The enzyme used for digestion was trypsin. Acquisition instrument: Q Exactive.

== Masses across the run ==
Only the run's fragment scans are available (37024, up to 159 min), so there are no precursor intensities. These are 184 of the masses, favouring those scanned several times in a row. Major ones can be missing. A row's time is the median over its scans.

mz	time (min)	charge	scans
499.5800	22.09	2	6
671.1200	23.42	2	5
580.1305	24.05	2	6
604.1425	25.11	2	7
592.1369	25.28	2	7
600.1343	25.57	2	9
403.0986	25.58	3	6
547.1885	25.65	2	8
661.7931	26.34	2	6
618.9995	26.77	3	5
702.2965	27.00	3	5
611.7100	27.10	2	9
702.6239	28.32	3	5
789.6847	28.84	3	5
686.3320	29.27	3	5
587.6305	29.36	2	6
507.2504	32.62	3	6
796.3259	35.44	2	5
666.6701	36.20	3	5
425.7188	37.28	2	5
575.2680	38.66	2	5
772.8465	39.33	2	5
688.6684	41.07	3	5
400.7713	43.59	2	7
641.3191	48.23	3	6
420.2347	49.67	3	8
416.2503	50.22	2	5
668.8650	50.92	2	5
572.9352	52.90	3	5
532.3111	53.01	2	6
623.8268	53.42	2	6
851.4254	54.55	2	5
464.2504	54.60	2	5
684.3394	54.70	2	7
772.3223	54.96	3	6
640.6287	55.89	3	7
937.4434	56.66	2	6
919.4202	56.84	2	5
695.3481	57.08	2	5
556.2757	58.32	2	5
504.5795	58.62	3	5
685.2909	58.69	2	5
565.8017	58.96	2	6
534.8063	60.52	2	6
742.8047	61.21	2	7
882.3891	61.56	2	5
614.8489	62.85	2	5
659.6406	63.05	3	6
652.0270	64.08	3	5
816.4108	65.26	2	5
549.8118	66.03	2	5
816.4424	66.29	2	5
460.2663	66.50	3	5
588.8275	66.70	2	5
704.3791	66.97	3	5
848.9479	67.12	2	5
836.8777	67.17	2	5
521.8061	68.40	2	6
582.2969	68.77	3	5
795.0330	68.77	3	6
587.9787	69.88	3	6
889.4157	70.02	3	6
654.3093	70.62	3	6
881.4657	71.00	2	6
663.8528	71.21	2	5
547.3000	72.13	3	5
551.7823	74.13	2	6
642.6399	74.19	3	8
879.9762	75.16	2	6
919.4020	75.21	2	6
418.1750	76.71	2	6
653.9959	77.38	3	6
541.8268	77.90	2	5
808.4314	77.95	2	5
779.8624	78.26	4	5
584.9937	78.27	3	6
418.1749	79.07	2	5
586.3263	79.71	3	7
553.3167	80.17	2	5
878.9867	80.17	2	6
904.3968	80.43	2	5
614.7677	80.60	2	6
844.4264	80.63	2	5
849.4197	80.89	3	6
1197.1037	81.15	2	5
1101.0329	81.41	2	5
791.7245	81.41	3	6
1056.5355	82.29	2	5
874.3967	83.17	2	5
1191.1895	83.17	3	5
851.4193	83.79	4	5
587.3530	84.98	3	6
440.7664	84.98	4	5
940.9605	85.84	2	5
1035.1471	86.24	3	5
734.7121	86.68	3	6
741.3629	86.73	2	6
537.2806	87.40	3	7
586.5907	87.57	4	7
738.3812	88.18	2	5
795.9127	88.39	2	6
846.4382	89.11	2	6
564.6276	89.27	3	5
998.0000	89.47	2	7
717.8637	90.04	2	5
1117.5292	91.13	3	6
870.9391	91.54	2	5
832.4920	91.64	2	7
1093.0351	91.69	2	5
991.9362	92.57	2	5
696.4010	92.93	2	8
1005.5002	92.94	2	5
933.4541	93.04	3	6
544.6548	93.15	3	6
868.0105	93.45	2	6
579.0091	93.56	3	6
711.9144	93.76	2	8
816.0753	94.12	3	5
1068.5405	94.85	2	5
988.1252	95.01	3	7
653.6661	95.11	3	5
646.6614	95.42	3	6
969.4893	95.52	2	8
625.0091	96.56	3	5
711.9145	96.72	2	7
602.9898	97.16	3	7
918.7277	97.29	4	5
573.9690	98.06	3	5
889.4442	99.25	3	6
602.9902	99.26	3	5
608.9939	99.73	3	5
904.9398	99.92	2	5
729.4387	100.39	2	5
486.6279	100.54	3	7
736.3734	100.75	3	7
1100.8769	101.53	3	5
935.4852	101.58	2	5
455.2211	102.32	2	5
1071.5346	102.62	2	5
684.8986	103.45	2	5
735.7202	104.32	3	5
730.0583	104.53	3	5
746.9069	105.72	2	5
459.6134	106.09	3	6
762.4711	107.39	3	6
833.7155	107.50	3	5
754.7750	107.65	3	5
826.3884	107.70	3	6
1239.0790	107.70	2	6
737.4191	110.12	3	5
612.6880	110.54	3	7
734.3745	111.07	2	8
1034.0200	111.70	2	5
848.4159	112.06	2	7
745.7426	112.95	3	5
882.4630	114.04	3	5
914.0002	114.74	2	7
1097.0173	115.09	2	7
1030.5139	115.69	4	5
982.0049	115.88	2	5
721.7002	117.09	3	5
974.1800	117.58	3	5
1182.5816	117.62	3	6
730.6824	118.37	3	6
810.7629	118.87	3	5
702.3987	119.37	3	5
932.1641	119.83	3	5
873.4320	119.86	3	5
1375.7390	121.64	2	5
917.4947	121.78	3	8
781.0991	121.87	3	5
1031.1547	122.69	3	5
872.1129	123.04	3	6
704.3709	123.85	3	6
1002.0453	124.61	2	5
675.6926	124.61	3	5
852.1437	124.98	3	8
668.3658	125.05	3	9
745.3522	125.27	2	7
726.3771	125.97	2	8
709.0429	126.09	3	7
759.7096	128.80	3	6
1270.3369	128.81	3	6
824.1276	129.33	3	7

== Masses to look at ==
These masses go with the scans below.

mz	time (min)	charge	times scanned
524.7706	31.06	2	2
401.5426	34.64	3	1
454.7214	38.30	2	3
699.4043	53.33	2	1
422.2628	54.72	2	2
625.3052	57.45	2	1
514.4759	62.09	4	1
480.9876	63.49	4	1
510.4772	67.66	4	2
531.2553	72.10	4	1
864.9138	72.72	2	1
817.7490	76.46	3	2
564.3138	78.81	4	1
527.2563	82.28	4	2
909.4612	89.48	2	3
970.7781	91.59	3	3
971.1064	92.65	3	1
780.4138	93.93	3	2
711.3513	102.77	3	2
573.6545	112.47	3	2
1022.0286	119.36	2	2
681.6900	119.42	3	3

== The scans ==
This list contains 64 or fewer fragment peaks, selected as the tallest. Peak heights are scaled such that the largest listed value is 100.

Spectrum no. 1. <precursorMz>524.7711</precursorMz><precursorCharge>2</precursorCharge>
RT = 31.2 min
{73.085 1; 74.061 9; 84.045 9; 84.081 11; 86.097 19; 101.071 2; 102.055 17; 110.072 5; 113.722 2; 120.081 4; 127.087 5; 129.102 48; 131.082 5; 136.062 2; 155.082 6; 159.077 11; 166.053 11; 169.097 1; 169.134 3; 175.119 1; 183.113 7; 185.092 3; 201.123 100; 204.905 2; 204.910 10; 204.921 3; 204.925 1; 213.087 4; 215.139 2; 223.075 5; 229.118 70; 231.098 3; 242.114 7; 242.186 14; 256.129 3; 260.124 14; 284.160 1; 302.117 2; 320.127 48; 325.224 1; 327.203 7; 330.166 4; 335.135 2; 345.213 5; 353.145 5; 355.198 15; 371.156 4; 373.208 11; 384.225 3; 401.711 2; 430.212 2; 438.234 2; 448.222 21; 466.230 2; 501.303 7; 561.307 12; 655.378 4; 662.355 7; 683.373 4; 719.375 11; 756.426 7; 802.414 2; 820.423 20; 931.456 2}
Candidate: VETGTLKPGM[Oxidation]
Confidence in the match: 98%
Matched peaks: 166.05 is y1; 223.08 is y2; 320.13 is y3; 448.22 is y4; 561.31 is y5; 662.36 is y6; 719.38 is y7; 820.42 is y8; 229.12 is b2; 330.17 is b3; 159.08 is y2-CH4SO; 256.13 is y3-CH4SO; 302.12 is y3-H2O; 384.23 is y4-CH4SO; 430.21 is y4-H2O; 655.38 is y7-CH4SO; 756.43 is y8-CH4SO; 802.41 is y8-H2O; 401.71 is y8-H2O^2; 931.46 is y9-H2O; 466.23 is y9-H2O^2; 201.12 is a2; 127.09 is internal PG-CO; 155.08 is internal PG; 213.09 is internal ET-H2O; 215.14 is internal TL; 231.10 is internal ET; 242.11 is internal TGT-H2O; 242.19 is internal LK; 260.12 is internal TGT; 373.21 is internal TGTL; 74.06 is immonium T; 84.05 is immonium E-H2O; 84.08 is immonium K-NH3; 86.10 is immonium L/I; 102.06 is immonium E

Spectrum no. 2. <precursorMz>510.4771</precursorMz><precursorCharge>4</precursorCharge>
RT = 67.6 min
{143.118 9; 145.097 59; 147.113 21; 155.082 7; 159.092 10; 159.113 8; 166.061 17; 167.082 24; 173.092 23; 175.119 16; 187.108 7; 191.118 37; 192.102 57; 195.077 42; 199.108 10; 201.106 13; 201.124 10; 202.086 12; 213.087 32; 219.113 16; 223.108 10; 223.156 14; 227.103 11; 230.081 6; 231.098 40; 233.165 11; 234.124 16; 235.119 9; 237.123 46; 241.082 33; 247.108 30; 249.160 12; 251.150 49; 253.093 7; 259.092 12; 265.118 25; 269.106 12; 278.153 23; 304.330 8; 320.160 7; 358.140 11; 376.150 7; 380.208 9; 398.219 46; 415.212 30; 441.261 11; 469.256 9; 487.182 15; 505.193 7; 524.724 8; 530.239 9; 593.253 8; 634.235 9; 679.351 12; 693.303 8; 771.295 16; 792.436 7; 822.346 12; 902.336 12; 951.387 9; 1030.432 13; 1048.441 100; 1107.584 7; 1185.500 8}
Candidate: EEYTAFLHPEEYDHMK
Confidence in the match: 99%
Matched peaks: 147.11 is y1; 278.15 is y2; 415.21 is y3; 530.24 is y4; 693.30 is y5; 822.35 is y6; 951.39 is y7; 1048.44 is y8; 524.72 is y8^2; 1185.50 is y9; 593.25 is y9^2; 259.09 is b2; 1030.43 is y8-H2O; 241.08 is b2-H2O; 505.19 is b4-H2O; 231.10 is a2; 320.16 is internal TAF; 398.22 is internal FLH; 469.26 is internal AFLH; 634.24 is internal PEEYD; 771.30 is internal PEEYDH

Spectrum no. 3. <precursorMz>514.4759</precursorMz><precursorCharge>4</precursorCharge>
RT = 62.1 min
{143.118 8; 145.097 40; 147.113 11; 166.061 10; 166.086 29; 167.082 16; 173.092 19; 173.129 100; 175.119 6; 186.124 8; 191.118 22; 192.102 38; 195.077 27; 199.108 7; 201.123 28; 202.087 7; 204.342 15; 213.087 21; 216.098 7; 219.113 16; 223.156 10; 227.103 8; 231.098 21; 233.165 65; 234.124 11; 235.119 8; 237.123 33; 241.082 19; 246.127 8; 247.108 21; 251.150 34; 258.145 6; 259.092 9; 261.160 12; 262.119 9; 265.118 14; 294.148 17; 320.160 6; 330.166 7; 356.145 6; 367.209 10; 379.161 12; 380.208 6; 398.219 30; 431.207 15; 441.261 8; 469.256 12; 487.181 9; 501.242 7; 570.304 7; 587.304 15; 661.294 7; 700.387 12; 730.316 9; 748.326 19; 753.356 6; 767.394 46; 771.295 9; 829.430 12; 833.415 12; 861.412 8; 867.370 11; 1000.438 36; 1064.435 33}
Compared with scan 2, the neutral mass is about 16.00 Da heavier. The peaks in common include scan 2's b2 and y1. Shifted by that mass: scan 2's y2 to 294.15, y3 to 431.21, y8 to 1064.44.
Candidate: EEYTAFLHPEEYDHM[Oxidation]K
Confidence in the match: 90%
Matched peaks: 147.11 is y1; 294.15 is y2; 431.21 is y3; 1064.44 is y8; 259.09 is b2; 367.21 is y3-CH4SO; 1000.44 is y8-CH4SO; 241.08 is b2-H2O; 231.10 is a2

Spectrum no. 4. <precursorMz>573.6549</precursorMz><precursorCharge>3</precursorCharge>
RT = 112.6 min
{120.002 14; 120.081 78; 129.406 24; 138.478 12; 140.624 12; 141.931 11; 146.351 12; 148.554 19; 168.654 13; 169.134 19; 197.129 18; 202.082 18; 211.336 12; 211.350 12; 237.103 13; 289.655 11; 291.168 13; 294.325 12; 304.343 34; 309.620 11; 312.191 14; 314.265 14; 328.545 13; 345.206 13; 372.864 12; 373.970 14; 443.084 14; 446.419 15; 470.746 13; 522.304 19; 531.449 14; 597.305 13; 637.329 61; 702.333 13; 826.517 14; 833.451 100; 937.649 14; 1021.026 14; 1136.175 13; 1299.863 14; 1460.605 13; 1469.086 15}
Candidate: NSTIIFPLPVDFLSR
Confidence in the match: 90%
Matched peaks: 522.30 is y4; 637.33 is y5; 833.45 is y7; 202.08 is b2; 120.08 is immonium F

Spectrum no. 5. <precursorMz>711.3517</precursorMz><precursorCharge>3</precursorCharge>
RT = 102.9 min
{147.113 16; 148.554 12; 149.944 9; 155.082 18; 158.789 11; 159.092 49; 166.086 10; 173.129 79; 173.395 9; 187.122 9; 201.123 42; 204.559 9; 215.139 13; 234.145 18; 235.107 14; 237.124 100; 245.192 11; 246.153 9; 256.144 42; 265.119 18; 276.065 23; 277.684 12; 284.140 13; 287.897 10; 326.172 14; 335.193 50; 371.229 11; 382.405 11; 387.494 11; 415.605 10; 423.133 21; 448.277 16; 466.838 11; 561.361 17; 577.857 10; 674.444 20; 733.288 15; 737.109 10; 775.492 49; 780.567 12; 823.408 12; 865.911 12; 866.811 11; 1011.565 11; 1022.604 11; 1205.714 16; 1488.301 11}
Candidate: TYC[Carbamidomethyl]DFTTAGGPWTLLLTSK
Confidence in the match: 90%
Matched peaks: 147.11 is y1; 234.15 is y2; 335.19 is y3; 448.28 is y4; 561.36 is y5; 674.44 is y6; 775.49 is y7; 265.12 is b2; 159.09 is y3-H2O^2; 237.12 is a2; 423.13 is internal C[Carbamidomethyl]DF

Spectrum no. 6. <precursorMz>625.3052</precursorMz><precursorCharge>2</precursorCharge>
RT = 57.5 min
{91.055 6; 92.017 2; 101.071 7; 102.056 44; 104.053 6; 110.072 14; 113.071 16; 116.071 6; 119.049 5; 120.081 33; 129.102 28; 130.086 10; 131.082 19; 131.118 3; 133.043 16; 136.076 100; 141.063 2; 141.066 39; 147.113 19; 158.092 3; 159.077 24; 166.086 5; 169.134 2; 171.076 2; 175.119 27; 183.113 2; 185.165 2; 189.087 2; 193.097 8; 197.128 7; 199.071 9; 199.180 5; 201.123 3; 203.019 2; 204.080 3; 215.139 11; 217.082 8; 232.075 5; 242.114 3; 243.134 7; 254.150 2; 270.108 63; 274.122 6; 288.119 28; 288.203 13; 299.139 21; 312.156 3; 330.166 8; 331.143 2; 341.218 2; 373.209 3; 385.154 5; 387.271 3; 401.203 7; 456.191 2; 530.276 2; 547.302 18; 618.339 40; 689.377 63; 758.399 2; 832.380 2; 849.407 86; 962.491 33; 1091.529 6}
Candidate: ASELC[Carbamidomethyl]AAC[Carbamidomethyl]VLR
Confidence in the match: 99%
Matched peaks: 175.12 is y1; 288.20 is y2; 387.27 is y3; 547.30 is y4; 618.34 is y5; 689.38 is y6; 849.41 is y7; 962.49 is y8; 1091.53 is y9; 159.08 is b2; 288.12 is b3; 401.20 is b4; 158.09 is y1-NH3; 530.28 is y4-NH3; 832.38 is y7-NH3; 141.07 is b2-H2O; 270.11 is b3-H2O; 131.08 is a2; 373.21 is a4; 189.09 is internal SE-CO; 199.07 is internal SE-H2O; 204.08 is internal C[Carbamidomethyl]A-CO; 215.14 is internal EL-CO; 217.08 is internal SE; 232.08 is internal C[Carbamidomethyl]A; 243.13 is internal EL; 274.12 is internal LC[Carbamidomethyl]; 312.16 is internal SEL-H2O; 330.17 is internal SEL; 331.14 is internal AC[Carbamidomethyl]V; 102.06 is immonium E; 133.04 is immonium C(cam)

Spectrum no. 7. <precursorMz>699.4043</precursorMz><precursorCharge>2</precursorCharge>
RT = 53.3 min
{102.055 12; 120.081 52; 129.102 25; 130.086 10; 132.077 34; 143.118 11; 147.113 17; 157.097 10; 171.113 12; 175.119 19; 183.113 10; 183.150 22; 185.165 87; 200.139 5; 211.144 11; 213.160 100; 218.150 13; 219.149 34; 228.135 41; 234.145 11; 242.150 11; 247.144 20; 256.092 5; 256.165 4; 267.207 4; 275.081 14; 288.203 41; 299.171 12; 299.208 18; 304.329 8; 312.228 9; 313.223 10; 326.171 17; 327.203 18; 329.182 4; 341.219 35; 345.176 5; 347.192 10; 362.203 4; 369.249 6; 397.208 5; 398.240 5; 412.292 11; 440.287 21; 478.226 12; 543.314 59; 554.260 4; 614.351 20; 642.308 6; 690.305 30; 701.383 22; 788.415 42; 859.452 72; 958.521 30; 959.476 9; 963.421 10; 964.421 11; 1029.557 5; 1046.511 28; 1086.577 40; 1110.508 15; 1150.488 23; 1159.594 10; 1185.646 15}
Candidate: LVVGAVASSAPVEAK
Confidence in the match: 99%
Matched peaks: 147.11 is y1; 218.15 is y2; 347.19 is y3; 543.31 is y5; 614.35 is y6; 701.38 is y7; 788.42 is y8; 859.45 is y9; 958.52 is y10; 1029.56 is y11; 1086.58 is y12; 1185.65 is y13; 213.16 is b2; 312.23 is b3; 369.25 is b4; 440.29 is b5; 129.10 is y1-H2O; 130.09 is y1-NH3; 200.14 is y2-H2O; 329.18 is y3-H2O; 185.17 is a2; 412.29 is a5; 143.12 is internal AV-CO; 157.10 is internal VG; 171.11 is internal AV; 228.14 is internal VGA; 242.15 is internal AVA; 256.17 is internal VVG; 299.17 is internal GAVA; 326.17 is internal PVE; 327.20 is internal VVGA; 345.18 is internal VASS; 397.21 is internal APVE; 102.06 is immonium E

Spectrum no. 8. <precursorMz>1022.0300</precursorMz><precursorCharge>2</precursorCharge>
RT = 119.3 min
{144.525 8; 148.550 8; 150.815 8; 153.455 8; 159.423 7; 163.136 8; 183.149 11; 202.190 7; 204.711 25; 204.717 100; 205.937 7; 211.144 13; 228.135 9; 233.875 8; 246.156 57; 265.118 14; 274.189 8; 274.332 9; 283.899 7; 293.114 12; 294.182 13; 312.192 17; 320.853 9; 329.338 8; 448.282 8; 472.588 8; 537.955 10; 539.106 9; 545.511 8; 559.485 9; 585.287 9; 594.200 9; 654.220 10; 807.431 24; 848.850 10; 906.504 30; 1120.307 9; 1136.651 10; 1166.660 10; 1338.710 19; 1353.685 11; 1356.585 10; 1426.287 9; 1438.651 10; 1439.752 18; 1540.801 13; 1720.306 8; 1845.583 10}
Candidate: YEPLTTGDFLVSFLVDAR
Confidence in the match: 90%
Matched peaks: 246.16 is y2; 807.43 is y7; 906.50 is y8; 1166.66 is y10; 1338.71 is y12; 1439.75 is y13; 1540.80 is y14; 293.11 is b2; 265.12 is a2; 294.18 is internal PLT-H2O; 312.19 is internal PLT; 585.29 is internal PLTTGD

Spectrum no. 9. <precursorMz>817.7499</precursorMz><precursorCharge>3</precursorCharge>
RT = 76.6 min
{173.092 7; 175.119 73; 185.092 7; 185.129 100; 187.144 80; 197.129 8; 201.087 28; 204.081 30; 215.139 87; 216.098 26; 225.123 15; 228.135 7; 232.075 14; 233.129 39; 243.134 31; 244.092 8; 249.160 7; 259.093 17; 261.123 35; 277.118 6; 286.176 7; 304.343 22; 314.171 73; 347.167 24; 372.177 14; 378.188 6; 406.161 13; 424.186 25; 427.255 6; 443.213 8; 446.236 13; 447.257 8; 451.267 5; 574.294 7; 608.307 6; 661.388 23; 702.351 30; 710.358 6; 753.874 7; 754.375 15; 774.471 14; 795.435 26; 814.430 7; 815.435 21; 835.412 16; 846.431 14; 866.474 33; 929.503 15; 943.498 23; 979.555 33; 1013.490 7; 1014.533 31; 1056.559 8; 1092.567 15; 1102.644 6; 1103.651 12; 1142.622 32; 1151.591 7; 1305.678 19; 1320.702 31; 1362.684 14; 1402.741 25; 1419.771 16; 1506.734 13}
Candidate: LAELEEFISGPNHAQIQQVGDR
Confidence in the match: 99%
Matched peaks: 175.12 is y1; 347.17 is y3; 446.24 is y4; 574.29 is y5; 702.35 is y6; 815.44 is y7; 943.50 is y8; 1014.53 is y9; 1151.59 is y10; 1362.68 is y12; 710.36 is y13^2; 1506.73 is y14; 753.87 is y14^2; 185.13 is b2; 314.17 is b3; 427.26 is b4; 286.18 is a3; 372.18 is internal ELE; 406.16 is internal EEF; 443.21 is internal AELE

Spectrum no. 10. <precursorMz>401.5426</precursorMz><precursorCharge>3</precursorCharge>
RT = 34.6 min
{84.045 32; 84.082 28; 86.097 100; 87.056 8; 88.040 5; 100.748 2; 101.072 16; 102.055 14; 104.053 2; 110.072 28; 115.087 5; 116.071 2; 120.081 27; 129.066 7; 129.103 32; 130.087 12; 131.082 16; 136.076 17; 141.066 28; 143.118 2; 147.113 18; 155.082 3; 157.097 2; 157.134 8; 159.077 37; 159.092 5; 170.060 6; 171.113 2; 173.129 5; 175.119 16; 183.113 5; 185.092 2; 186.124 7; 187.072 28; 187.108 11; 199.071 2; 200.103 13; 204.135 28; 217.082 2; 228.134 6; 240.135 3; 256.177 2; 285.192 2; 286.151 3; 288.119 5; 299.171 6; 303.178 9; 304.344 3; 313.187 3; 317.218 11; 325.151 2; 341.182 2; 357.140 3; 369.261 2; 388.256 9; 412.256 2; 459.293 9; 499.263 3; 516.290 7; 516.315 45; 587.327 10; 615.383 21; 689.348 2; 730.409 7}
Candidate: SAESLQANVQR
Confidence in the match: 99%
Matched peaks: 175.12 is y1; 303.18 is y2; 516.29 is y4; 587.33 is y5; 159.08 is b2; 288.12 is b3; 286.15 is y2-NH3; 499.26 is y4-NH3; 141.07 is b2-H2O; 357.14 is b4-H2O; 131.08 is a2; 313.19 is internal LQA; 84.05 is immonium E-H2O; 86.10 is immonium L/I; 87.06 is immonium N; 101.07 is immonium Q; 102.06 is immonium E

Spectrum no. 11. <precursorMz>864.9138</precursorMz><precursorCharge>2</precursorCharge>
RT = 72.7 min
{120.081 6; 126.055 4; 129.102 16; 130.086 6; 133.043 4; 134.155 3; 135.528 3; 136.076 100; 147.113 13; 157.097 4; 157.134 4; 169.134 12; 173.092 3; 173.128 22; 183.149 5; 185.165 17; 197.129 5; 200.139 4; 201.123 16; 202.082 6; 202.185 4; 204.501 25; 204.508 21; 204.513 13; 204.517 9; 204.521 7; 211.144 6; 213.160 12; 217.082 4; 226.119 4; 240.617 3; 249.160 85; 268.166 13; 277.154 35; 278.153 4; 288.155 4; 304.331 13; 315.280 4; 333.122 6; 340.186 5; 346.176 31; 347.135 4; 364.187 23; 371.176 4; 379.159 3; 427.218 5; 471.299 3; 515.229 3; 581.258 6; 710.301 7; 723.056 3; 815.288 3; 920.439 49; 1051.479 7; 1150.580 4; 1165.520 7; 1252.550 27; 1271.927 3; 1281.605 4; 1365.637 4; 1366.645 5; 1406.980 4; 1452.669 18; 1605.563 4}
Candidate: YISISNMPIESSEMK
Confidence in the match: 99%
Matched peaks: 147.11 is y1; 278.15 is y2; 581.26 is y5; 710.30 is y6; 920.44 is y8; 1051.48 is y9; 1165.52 is y10; 1252.55 is y11; 1365.64 is y12; 1452.67 is y13; 277.15 is b2; 364.19 is b3; 129.10 is y1-H2O; 130.09 is y1-NH3; 346.18 is b3-H2O; 249.16 is a2; 173.13 is internal IS-CO; 183.15 is internal PI-CO; 201.12 is internal IS; 202.08 is internal SN; 211.14 is internal PI; 217.08 is internal ES; 288.16 is internal SIS; 333.12 is internal SNM; 340.19 is internal PIE; 427.22 is internal PIES; 136.08 is immonium Y; 1366.65 is y12 13C

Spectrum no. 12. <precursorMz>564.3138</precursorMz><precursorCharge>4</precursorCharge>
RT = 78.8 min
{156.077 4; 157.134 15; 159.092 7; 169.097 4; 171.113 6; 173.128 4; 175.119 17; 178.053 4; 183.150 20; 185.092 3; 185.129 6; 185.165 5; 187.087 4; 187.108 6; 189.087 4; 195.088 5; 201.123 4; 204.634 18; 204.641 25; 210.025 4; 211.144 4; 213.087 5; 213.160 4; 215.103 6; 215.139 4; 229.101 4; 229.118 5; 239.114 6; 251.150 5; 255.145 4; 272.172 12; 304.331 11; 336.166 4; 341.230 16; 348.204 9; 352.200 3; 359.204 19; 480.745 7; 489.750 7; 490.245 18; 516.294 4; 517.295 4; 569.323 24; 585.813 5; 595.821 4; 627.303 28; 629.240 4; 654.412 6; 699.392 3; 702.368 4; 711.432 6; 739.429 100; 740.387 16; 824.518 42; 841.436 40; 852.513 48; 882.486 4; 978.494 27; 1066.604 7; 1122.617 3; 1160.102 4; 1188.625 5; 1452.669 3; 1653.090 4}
Candidate: AIRPMLGIVDPLHTLHMSPR
Confidence in the match: 99%
Matched peaks: 175.12 is y1; 272.17 is y2; 359.20 is y3; 490.25 is y4; 627.30 is y5; 740.39 is y6; 841.44 is y7; 978.49 is y8; 489.75 is y8^2; 1188.63 is y10; 185.13 is b2; 341.23 is b3; 569.32 is b5; 739.43 is b7; 852.51 is b8; 1066.60 is b10; 255.15 is y2-NH3; 480.75 is y8-H2O^2; 585.81 is y10-H2O^2; 157.13 is a2; 711.43 is a7; 824.52 is a8; 171.11 is internal LG; 183.15 is internal PL-CO; 185.09 is internal SP; 185.17 is internal IV-CO; 187.11 is internal VD-CO; 211.14 is internal PL; 213.09 is internal DP; 213.16 is internal IV; 215.10 is internal VD; 215.14 is internal TL; 229.10 is internal PM; 239.11 is internal HT; 251.15 is internal LH; 348.20 is internal PLH; 352.20 is internal LHT; 699.39 is internal PLHTLH

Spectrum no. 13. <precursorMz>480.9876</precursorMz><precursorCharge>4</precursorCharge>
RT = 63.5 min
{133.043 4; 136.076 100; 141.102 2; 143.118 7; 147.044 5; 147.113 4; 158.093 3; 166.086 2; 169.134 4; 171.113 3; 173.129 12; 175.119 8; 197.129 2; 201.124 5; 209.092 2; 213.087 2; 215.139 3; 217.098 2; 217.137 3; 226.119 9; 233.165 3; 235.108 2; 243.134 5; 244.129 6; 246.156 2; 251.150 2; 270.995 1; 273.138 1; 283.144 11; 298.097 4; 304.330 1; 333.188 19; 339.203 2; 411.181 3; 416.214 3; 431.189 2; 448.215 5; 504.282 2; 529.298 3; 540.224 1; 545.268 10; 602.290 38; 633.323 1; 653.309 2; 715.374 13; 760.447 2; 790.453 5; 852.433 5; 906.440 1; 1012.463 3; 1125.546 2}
Candidate: YFDKLEIC[Carbamidomethyl]HLGPDSAR
Confidence in the match: 99%
Matched peaks: 175.12 is y1; 246.16 is y2; 333.19 is y3; 448.22 is y4; 545.27 is y5; 273.14 is y5^2; 602.29 is y6; 715.37 is y7; 852.43 is y8; 1012.46 is y9; 1125.55 is y10; 158.09 is y1-NH3; 431.19 is y4-NH3; 283.14 is a2; 143.12 is internal LG-CO; 171.11 is internal LG; 213.09 is internal PD; 215.14 is internal LE-CO; 243.13 is internal LE; 244.13 is internal DK; 251.15 is internal HL; 298.10 is internal C[Carbamidomethyl]H; 411.18 is internal IC[Carbamidomethyl]H; 504.28 is internal FDKL; 540.22 is internal EIC[Carbamidomethyl]H; 133.04 is immonium C(cam); 136.08 is immonium Y

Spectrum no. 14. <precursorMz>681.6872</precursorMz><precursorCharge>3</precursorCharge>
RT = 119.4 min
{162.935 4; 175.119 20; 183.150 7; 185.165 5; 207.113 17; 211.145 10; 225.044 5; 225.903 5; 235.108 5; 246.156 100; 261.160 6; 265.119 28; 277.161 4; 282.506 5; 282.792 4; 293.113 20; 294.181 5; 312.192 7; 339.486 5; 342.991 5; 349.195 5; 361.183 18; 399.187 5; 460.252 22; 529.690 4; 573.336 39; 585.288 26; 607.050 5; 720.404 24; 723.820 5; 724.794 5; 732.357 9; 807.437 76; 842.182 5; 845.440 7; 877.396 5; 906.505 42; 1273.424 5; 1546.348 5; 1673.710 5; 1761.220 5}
The same neutral mass as scan 8, in a different charge state and at about the same time. The peaks in common include that scan's b2, y2, y7 and y8.
Candidate: YEPLTTGDFLVSFLVDAR
Confidence in the match: 99%
Matched peaks: 175.12 is y1; 246.16 is y2; 361.18 is y3; 460.25 is y4; 573.34 is y5; 720.40 is y6; 807.44 is y7; 906.51 is y8; 293.11 is b2; 877.40 is b8; 265.12 is a2; 183.15 is internal PL-CO; 207.11 is internal SF-CO; 211.15 is internal PL; 235.11 is internal SF; 261.16 is internal FL; 294.18 is internal PLT-H2O; 312.19 is internal PLT; 585.29 is internal PLTTGD

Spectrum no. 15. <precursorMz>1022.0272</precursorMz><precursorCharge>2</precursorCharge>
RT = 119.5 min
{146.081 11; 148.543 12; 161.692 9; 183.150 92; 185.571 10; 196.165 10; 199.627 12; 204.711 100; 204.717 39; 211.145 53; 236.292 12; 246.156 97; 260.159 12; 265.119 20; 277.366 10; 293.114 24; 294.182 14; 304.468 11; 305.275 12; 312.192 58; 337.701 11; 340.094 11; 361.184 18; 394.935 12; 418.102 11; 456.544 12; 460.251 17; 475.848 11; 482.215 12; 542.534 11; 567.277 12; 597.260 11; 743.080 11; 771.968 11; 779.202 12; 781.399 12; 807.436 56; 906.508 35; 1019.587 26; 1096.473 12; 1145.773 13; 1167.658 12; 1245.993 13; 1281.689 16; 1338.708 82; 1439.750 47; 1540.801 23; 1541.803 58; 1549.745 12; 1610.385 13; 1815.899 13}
Same neutral mass as scan 14, in a different charge state and at about the same time. Shared peaks include scan 14's b2, y2, y3, y4, y7 and y8.
Candidate: YEPLTTGDFLVSFLVDAR
Confidence in the match: 99%
Matched peaks: 246.16 is y2; 361.18 is y3; 460.25 is y4; 807.44 is y7; 906.51 is y8; 1019.59 is y9; 1281.69 is y11; 1338.71 is y12; 1439.75 is y13; 1540.80 is y14; 293.11 is b2; 265.12 is a2; 294.18 is internal PLT-H2O; 312.19 is internal PLT

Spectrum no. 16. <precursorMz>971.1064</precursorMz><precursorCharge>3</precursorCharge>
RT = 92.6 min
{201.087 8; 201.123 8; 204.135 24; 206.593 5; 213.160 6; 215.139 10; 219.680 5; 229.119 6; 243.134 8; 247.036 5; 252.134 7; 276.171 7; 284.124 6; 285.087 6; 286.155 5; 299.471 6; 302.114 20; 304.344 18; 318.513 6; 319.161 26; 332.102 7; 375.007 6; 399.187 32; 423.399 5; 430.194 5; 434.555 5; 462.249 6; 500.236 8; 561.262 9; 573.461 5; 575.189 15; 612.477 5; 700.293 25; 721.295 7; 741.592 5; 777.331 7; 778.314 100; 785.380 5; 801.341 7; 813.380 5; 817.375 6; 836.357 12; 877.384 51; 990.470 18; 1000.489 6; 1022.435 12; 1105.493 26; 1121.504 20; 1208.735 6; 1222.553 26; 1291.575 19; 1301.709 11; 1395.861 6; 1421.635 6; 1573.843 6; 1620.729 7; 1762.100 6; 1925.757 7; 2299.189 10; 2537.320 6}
Candidate: FKWDSGDWVTPTAEWDLVGC[Carbamidomethyl]NQN[Deamidated]GK
Confidence in the match: 99%
Matched peaks: 204.14 is y2; 319.16 is y3; 561.26 is y5; 721.30 is y6; 778.31 is y7; 877.38 is y8; 990.47 is y9; 1105.49 is y10; 1291.58 is y11; 276.17 is b2; 462.25 is b3; 836.36 is b7; 1022.44 is b8; 1121.50 is b9; 1222.55 is b10; 1620.73 is b14; 430.19 is y4-NH3; 201.09 is internal AE; 201.12 is internal VT; 213.16 is internal LV; 229.12 is internal DL; 286.16 is internal WV; 302.11 is internal WD; 332.10 is internal GC[Carbamidomethyl]N; 399.19 is internal PTAE; 700.29 is internal PTAEWD

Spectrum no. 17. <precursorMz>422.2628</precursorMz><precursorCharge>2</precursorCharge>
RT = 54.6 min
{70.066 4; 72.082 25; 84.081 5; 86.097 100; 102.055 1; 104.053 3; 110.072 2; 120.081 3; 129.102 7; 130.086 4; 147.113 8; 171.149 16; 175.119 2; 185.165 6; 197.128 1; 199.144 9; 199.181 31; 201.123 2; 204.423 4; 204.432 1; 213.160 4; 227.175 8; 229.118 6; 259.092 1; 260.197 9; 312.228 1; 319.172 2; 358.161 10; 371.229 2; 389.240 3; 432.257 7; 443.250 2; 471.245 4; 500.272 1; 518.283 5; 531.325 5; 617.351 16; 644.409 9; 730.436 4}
Candidate: LLVEEIK
Confidence in the match: 95%
Matched peaks: 147.11 is y1; 260.20 is y2; 389.24 is y3; 518.28 is y4; 617.35 is y5; 730.44 is y6; 227.18 is b2; 129.10 is y1-H2O; 130.09 is y1-NH3; 371.23 is y3-H2O; 500.27 is y4-H2O; 199.18 is a2; 185.17 is internal LV-CO; 201.12 is internal VE-CO; 213.16 is internal LV; 229.12 is internal VE; 259.09 is internal EE; 358.16 is internal VEE; 471.25 is internal LVEE; 72.08 is immonium V; 84.08 is immonium K-NH3; 86.10 is immonium L/I; 102.06 is immonium E

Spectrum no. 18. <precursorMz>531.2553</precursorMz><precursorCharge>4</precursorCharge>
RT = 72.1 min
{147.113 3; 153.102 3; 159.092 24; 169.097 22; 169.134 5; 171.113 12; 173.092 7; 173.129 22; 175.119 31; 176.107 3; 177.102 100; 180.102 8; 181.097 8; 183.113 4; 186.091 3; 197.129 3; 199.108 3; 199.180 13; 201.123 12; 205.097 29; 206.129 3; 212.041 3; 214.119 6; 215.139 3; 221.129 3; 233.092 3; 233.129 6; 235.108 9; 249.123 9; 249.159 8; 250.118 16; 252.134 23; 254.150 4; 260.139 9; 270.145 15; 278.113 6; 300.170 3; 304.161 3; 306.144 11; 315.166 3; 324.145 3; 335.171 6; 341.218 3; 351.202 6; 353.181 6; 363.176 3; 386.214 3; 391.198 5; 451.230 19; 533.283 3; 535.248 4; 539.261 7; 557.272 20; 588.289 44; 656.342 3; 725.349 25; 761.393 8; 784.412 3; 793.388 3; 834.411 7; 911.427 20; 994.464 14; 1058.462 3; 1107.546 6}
Candidate: GFTPATVNYLM[Oxidation]WHHFER
Confidence in the match: 99%
Matched peaks: 175.12 is y1; 304.16 is y2; 451.23 is y3; 588.29 is y4; 725.35 is y5; 363.18 is y5^2; 911.43 is y6; 1058.46 is y7; 205.10 is b2; 306.14 is b3; 994.46 is y7-CH4SO; 1107.55 is y8-CH4SO; 557.27 is b6-H2O; 656.34 is b7-H2O; 177.10 is a2; 169.10 is internal PA; 171.11 is internal TP-CO; 173.09 is internal AT; 173.13 is internal TV-CO; 181.10 is internal TP-H2O; 183.11 is internal TV-H2O; 199.11 is internal TP; 201.12 is internal TV; 214.12 is internal VN; 221.13 is internal FT-CO; 249.12 is internal FT; 250.12 is internal NY-CO; 252.13 is internal TPA-H2O; 270.15 is internal TPA; 278.11 is internal NY; 315.17 is internal TVN; 324.15 is internal WH; 391.20 is internal NYL; 159.09 is immonium W

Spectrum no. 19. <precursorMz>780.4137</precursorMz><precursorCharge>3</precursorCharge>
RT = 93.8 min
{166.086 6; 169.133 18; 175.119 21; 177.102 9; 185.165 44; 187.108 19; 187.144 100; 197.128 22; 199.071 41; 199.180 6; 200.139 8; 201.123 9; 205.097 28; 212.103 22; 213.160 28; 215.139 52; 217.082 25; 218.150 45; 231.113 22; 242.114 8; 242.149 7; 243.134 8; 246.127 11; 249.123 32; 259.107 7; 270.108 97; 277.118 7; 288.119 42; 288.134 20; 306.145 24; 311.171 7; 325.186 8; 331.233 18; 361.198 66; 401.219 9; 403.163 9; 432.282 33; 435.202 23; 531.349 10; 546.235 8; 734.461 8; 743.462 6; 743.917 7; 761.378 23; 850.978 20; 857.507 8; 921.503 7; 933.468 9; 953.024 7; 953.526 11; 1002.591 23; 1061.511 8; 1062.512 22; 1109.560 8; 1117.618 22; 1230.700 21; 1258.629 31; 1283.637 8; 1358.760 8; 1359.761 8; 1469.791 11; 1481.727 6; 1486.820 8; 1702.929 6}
Candidate: unknown

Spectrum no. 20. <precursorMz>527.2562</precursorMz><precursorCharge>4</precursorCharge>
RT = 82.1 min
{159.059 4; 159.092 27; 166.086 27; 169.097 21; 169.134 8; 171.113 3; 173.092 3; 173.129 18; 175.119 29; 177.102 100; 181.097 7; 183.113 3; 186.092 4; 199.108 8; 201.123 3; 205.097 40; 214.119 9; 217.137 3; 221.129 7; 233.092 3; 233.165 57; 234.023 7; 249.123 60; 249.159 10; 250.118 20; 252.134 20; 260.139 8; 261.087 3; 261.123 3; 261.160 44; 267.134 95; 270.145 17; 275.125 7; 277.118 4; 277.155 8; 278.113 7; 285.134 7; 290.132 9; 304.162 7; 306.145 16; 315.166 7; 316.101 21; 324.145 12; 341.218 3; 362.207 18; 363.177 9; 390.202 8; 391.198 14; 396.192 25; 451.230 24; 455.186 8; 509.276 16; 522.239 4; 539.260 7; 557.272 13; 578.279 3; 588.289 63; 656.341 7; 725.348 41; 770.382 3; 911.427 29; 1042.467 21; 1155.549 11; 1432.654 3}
Against scan 18, this peptide measures about 16.00 Da lighter. Shared peaks include scan 18's b3, y1, y2, y3, y4, y5, y5^2 and y6. Shifted by that mass: scan 18's y7 to 1042.47.
Candidate: GFTPATVNYLMWHHFER
Confidence in the match: 99%
Matched peaks: 175.12 is y1; 304.16 is y2; 451.23 is y3; 588.29 is y4; 725.35 is y5; 363.18 is y5^2; 911.43 is y6; 1042.47 is y7; 1155.55 is y8; 578.28 is y8^2; 1432.65 is y10; 205.10 is b2; 306.15 is b3; 557.27 is b6-H2O; 656.34 is b7-H2O; 770.38 is b8-H2O; 177.10 is a2; 169.10 is internal PA; 171.11 is internal TP-CO; 173.09 is internal AT; 173.13 is internal TV-CO; 181.10 is internal TP-H2O; 183.11 is internal TV-H2O; 199.11 is internal TP; 201.12 is internal TV; 214.12 is internal VN; 221.13 is internal FT-CO; 249.12 is internal FT; 249.16 is internal YL-CO; 250.12 is internal NY-CO; 252.13 is internal TPA-H2O; 270.15 is internal TPA; 275.13 is internal HH; 277.12 is internal FE; 277.16 is internal YL; 278.11 is internal NY; 285.13 is internal HF; 315.17 is internal TVN; 324.15 is internal WH; 391.20 is internal NYL; 455.19 is internal MWH; 522.24 is internal NYLM; 159.09 is immonium W

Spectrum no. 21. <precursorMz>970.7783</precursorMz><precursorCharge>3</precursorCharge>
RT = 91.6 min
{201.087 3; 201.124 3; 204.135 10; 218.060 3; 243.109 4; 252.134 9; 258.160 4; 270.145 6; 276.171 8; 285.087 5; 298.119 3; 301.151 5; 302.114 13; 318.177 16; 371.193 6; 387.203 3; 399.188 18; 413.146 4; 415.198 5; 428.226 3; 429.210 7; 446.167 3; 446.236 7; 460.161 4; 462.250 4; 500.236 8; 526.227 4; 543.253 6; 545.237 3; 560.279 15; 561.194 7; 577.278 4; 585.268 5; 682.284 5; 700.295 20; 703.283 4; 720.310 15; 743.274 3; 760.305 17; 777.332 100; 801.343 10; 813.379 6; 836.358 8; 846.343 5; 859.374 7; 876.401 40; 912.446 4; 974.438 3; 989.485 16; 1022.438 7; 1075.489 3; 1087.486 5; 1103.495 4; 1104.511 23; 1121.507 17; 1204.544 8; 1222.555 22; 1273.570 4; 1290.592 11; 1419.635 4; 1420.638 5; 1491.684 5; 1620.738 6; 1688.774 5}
Compared with scan 16, the neutral mass is about 0.98 Da lighter. Shared peaks include that scan's b2, b3, b7, b8, b9, b10, b14 and y2. Shifted by that mass: that scan's y3 to 318.18, y5 to 560.28, y6 to 720.31, y7 to 777.33, y8 to 876.40.
Candidate: FKWDSGDWVTPTAEWDLVGC[Carbamidomethyl]NQNGK
Confidence in the match: 98%
Matched peaks: 204.14 is y2; 318.18 is y3; 446.24 is y4; 560.28 is y5; 720.31 is y6; 777.33 is y7; 876.40 is y8; 989.49 is y9; 1104.51 is y10; 1290.59 is y11; 1419.64 is y12; 1688.77 is y15; 276.17 is b2; 462.25 is b3; 577.28 is b4; 836.36 is b7; 1022.44 is b8; 1121.51 is b9; 1222.56 is b10; 1491.68 is b13; 1620.74 is b14; 301.15 is y3-NH3; 428.23 is y4-H2O; 429.21 is y4-NH3; 543.25 is y5-NH3; 703.28 is y6-NH3; 760.31 is y7-NH3; 859.37 is y8-NH3; 1087.49 is y10-NH3; 1273.57 is y11-NH3; 258.16 is b2-H2O; 1103.50 is b9-H2O; 1204.54 is b10-H2O; 201.09 is internal AE; 201.12 is internal VT; 218.06 is internal GC[Carbamidomethyl]; 243.11 is internal NQ; 252.13 is internal PTA-H2O; 270.15 is internal PTA; 302.11 is internal WD; 371.19 is internal TPTA; 387.20 is internal WVT; 399.19 is internal PTAE; 415.20 is internal WDL; 446.17 is internal WDSG; 460.16 is internal GC[Carbamidomethyl]NQ; 585.27 is internal PTAEW; 700.30 is internal PTAEWD; 1420.64 is y12 13C

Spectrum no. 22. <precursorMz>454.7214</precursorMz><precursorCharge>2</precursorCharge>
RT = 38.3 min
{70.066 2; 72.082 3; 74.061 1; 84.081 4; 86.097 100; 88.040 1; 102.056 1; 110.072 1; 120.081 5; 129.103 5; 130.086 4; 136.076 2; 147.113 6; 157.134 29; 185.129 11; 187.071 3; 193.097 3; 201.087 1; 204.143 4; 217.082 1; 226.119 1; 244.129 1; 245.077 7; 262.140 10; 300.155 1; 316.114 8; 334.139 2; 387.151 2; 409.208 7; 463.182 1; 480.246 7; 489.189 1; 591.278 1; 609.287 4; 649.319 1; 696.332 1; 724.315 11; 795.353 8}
Candidate: LADEAFDK
Confidence in the match: 99%
Matched peaks: 147.11 is y1; 262.14 is y2; 409.21 is y3; 480.25 is y4; 609.29 is y5; 724.32 is y6; 795.35 is y7; 185.13 is b2; 300.16 is b3; 129.10 is y1-H2O; 130.09 is y1-NH3; 244.13 is y2-H2O; 591.28 is y5-H2O; 157.13 is a2; 187.07 is internal AD; 201.09 is internal EA; 217.08 is internal DE-CO; 245.08 is internal DE; 316.11 is internal ADE; 334.14 is internal AFD; 387.15 is internal ADEA; 463.18 is internal DEAF; 84.08 is immonium K-NH3; 86.10 is immonium L/I; 88.04 is immonium D; 102.06 is immonium E; 120.08 is immonium F

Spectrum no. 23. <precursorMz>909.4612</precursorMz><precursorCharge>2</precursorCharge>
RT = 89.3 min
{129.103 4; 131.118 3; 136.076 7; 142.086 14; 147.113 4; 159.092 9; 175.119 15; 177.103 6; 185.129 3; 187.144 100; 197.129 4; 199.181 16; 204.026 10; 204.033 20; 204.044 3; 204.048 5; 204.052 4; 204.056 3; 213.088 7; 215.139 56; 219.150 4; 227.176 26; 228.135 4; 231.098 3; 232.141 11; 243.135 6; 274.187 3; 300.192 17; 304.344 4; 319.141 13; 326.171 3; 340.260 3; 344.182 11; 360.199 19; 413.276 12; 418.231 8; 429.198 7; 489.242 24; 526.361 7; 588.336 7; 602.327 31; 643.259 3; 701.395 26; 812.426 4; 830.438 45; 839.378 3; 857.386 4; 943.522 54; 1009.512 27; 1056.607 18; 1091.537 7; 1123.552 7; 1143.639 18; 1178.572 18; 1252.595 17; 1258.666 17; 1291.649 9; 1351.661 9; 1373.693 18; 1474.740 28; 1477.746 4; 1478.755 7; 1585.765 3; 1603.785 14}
Candidate: unknown

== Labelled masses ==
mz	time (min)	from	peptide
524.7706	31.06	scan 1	VETGTLKPGM[Oxidation]
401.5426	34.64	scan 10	SAESLQANVQR
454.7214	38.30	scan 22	LADEAFDK
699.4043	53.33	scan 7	LVVGAVASSAPVEAK
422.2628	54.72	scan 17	LLVEEIK
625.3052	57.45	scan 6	ASELC[Carbamidomethyl]AAC[Carbamidomethyl]VLR
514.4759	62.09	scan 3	EEYTAFLHPEEYDHM[Oxidation]K
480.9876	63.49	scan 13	YFDKLEIC[Carbamidomethyl]HLGPDSAR
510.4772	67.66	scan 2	EEYTAFLHPEEYDHMK
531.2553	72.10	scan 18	GFTPATVNYLM[Oxidation]WHHFER
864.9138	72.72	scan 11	YISISNMPIESSEMK
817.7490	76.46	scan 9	LAELEEFISGPNHAQIQQVGDR
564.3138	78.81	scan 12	AIRPMLGIVDPLHTLHMSPR
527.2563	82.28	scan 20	GFTPATVNYLMWHHFER
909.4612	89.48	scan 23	unknown
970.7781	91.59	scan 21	FKWDSGDWVTPTAEWDLVGC[Carbamidomethyl]NQNGK
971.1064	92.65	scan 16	FKWDSGDWVTPTAEWDLVGC[Carbamidomethyl]NQN[Deamidated]GK
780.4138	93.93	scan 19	unknown
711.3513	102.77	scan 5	TYC[Carbamidomethyl]DFTTAGGPWTLLLTSK
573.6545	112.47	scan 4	NSTIIFPLPVDFLSR
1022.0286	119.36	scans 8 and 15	YEPLTTGDFLVSFLVDAR
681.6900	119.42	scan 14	YEPLTTGDFLVSFLVDAR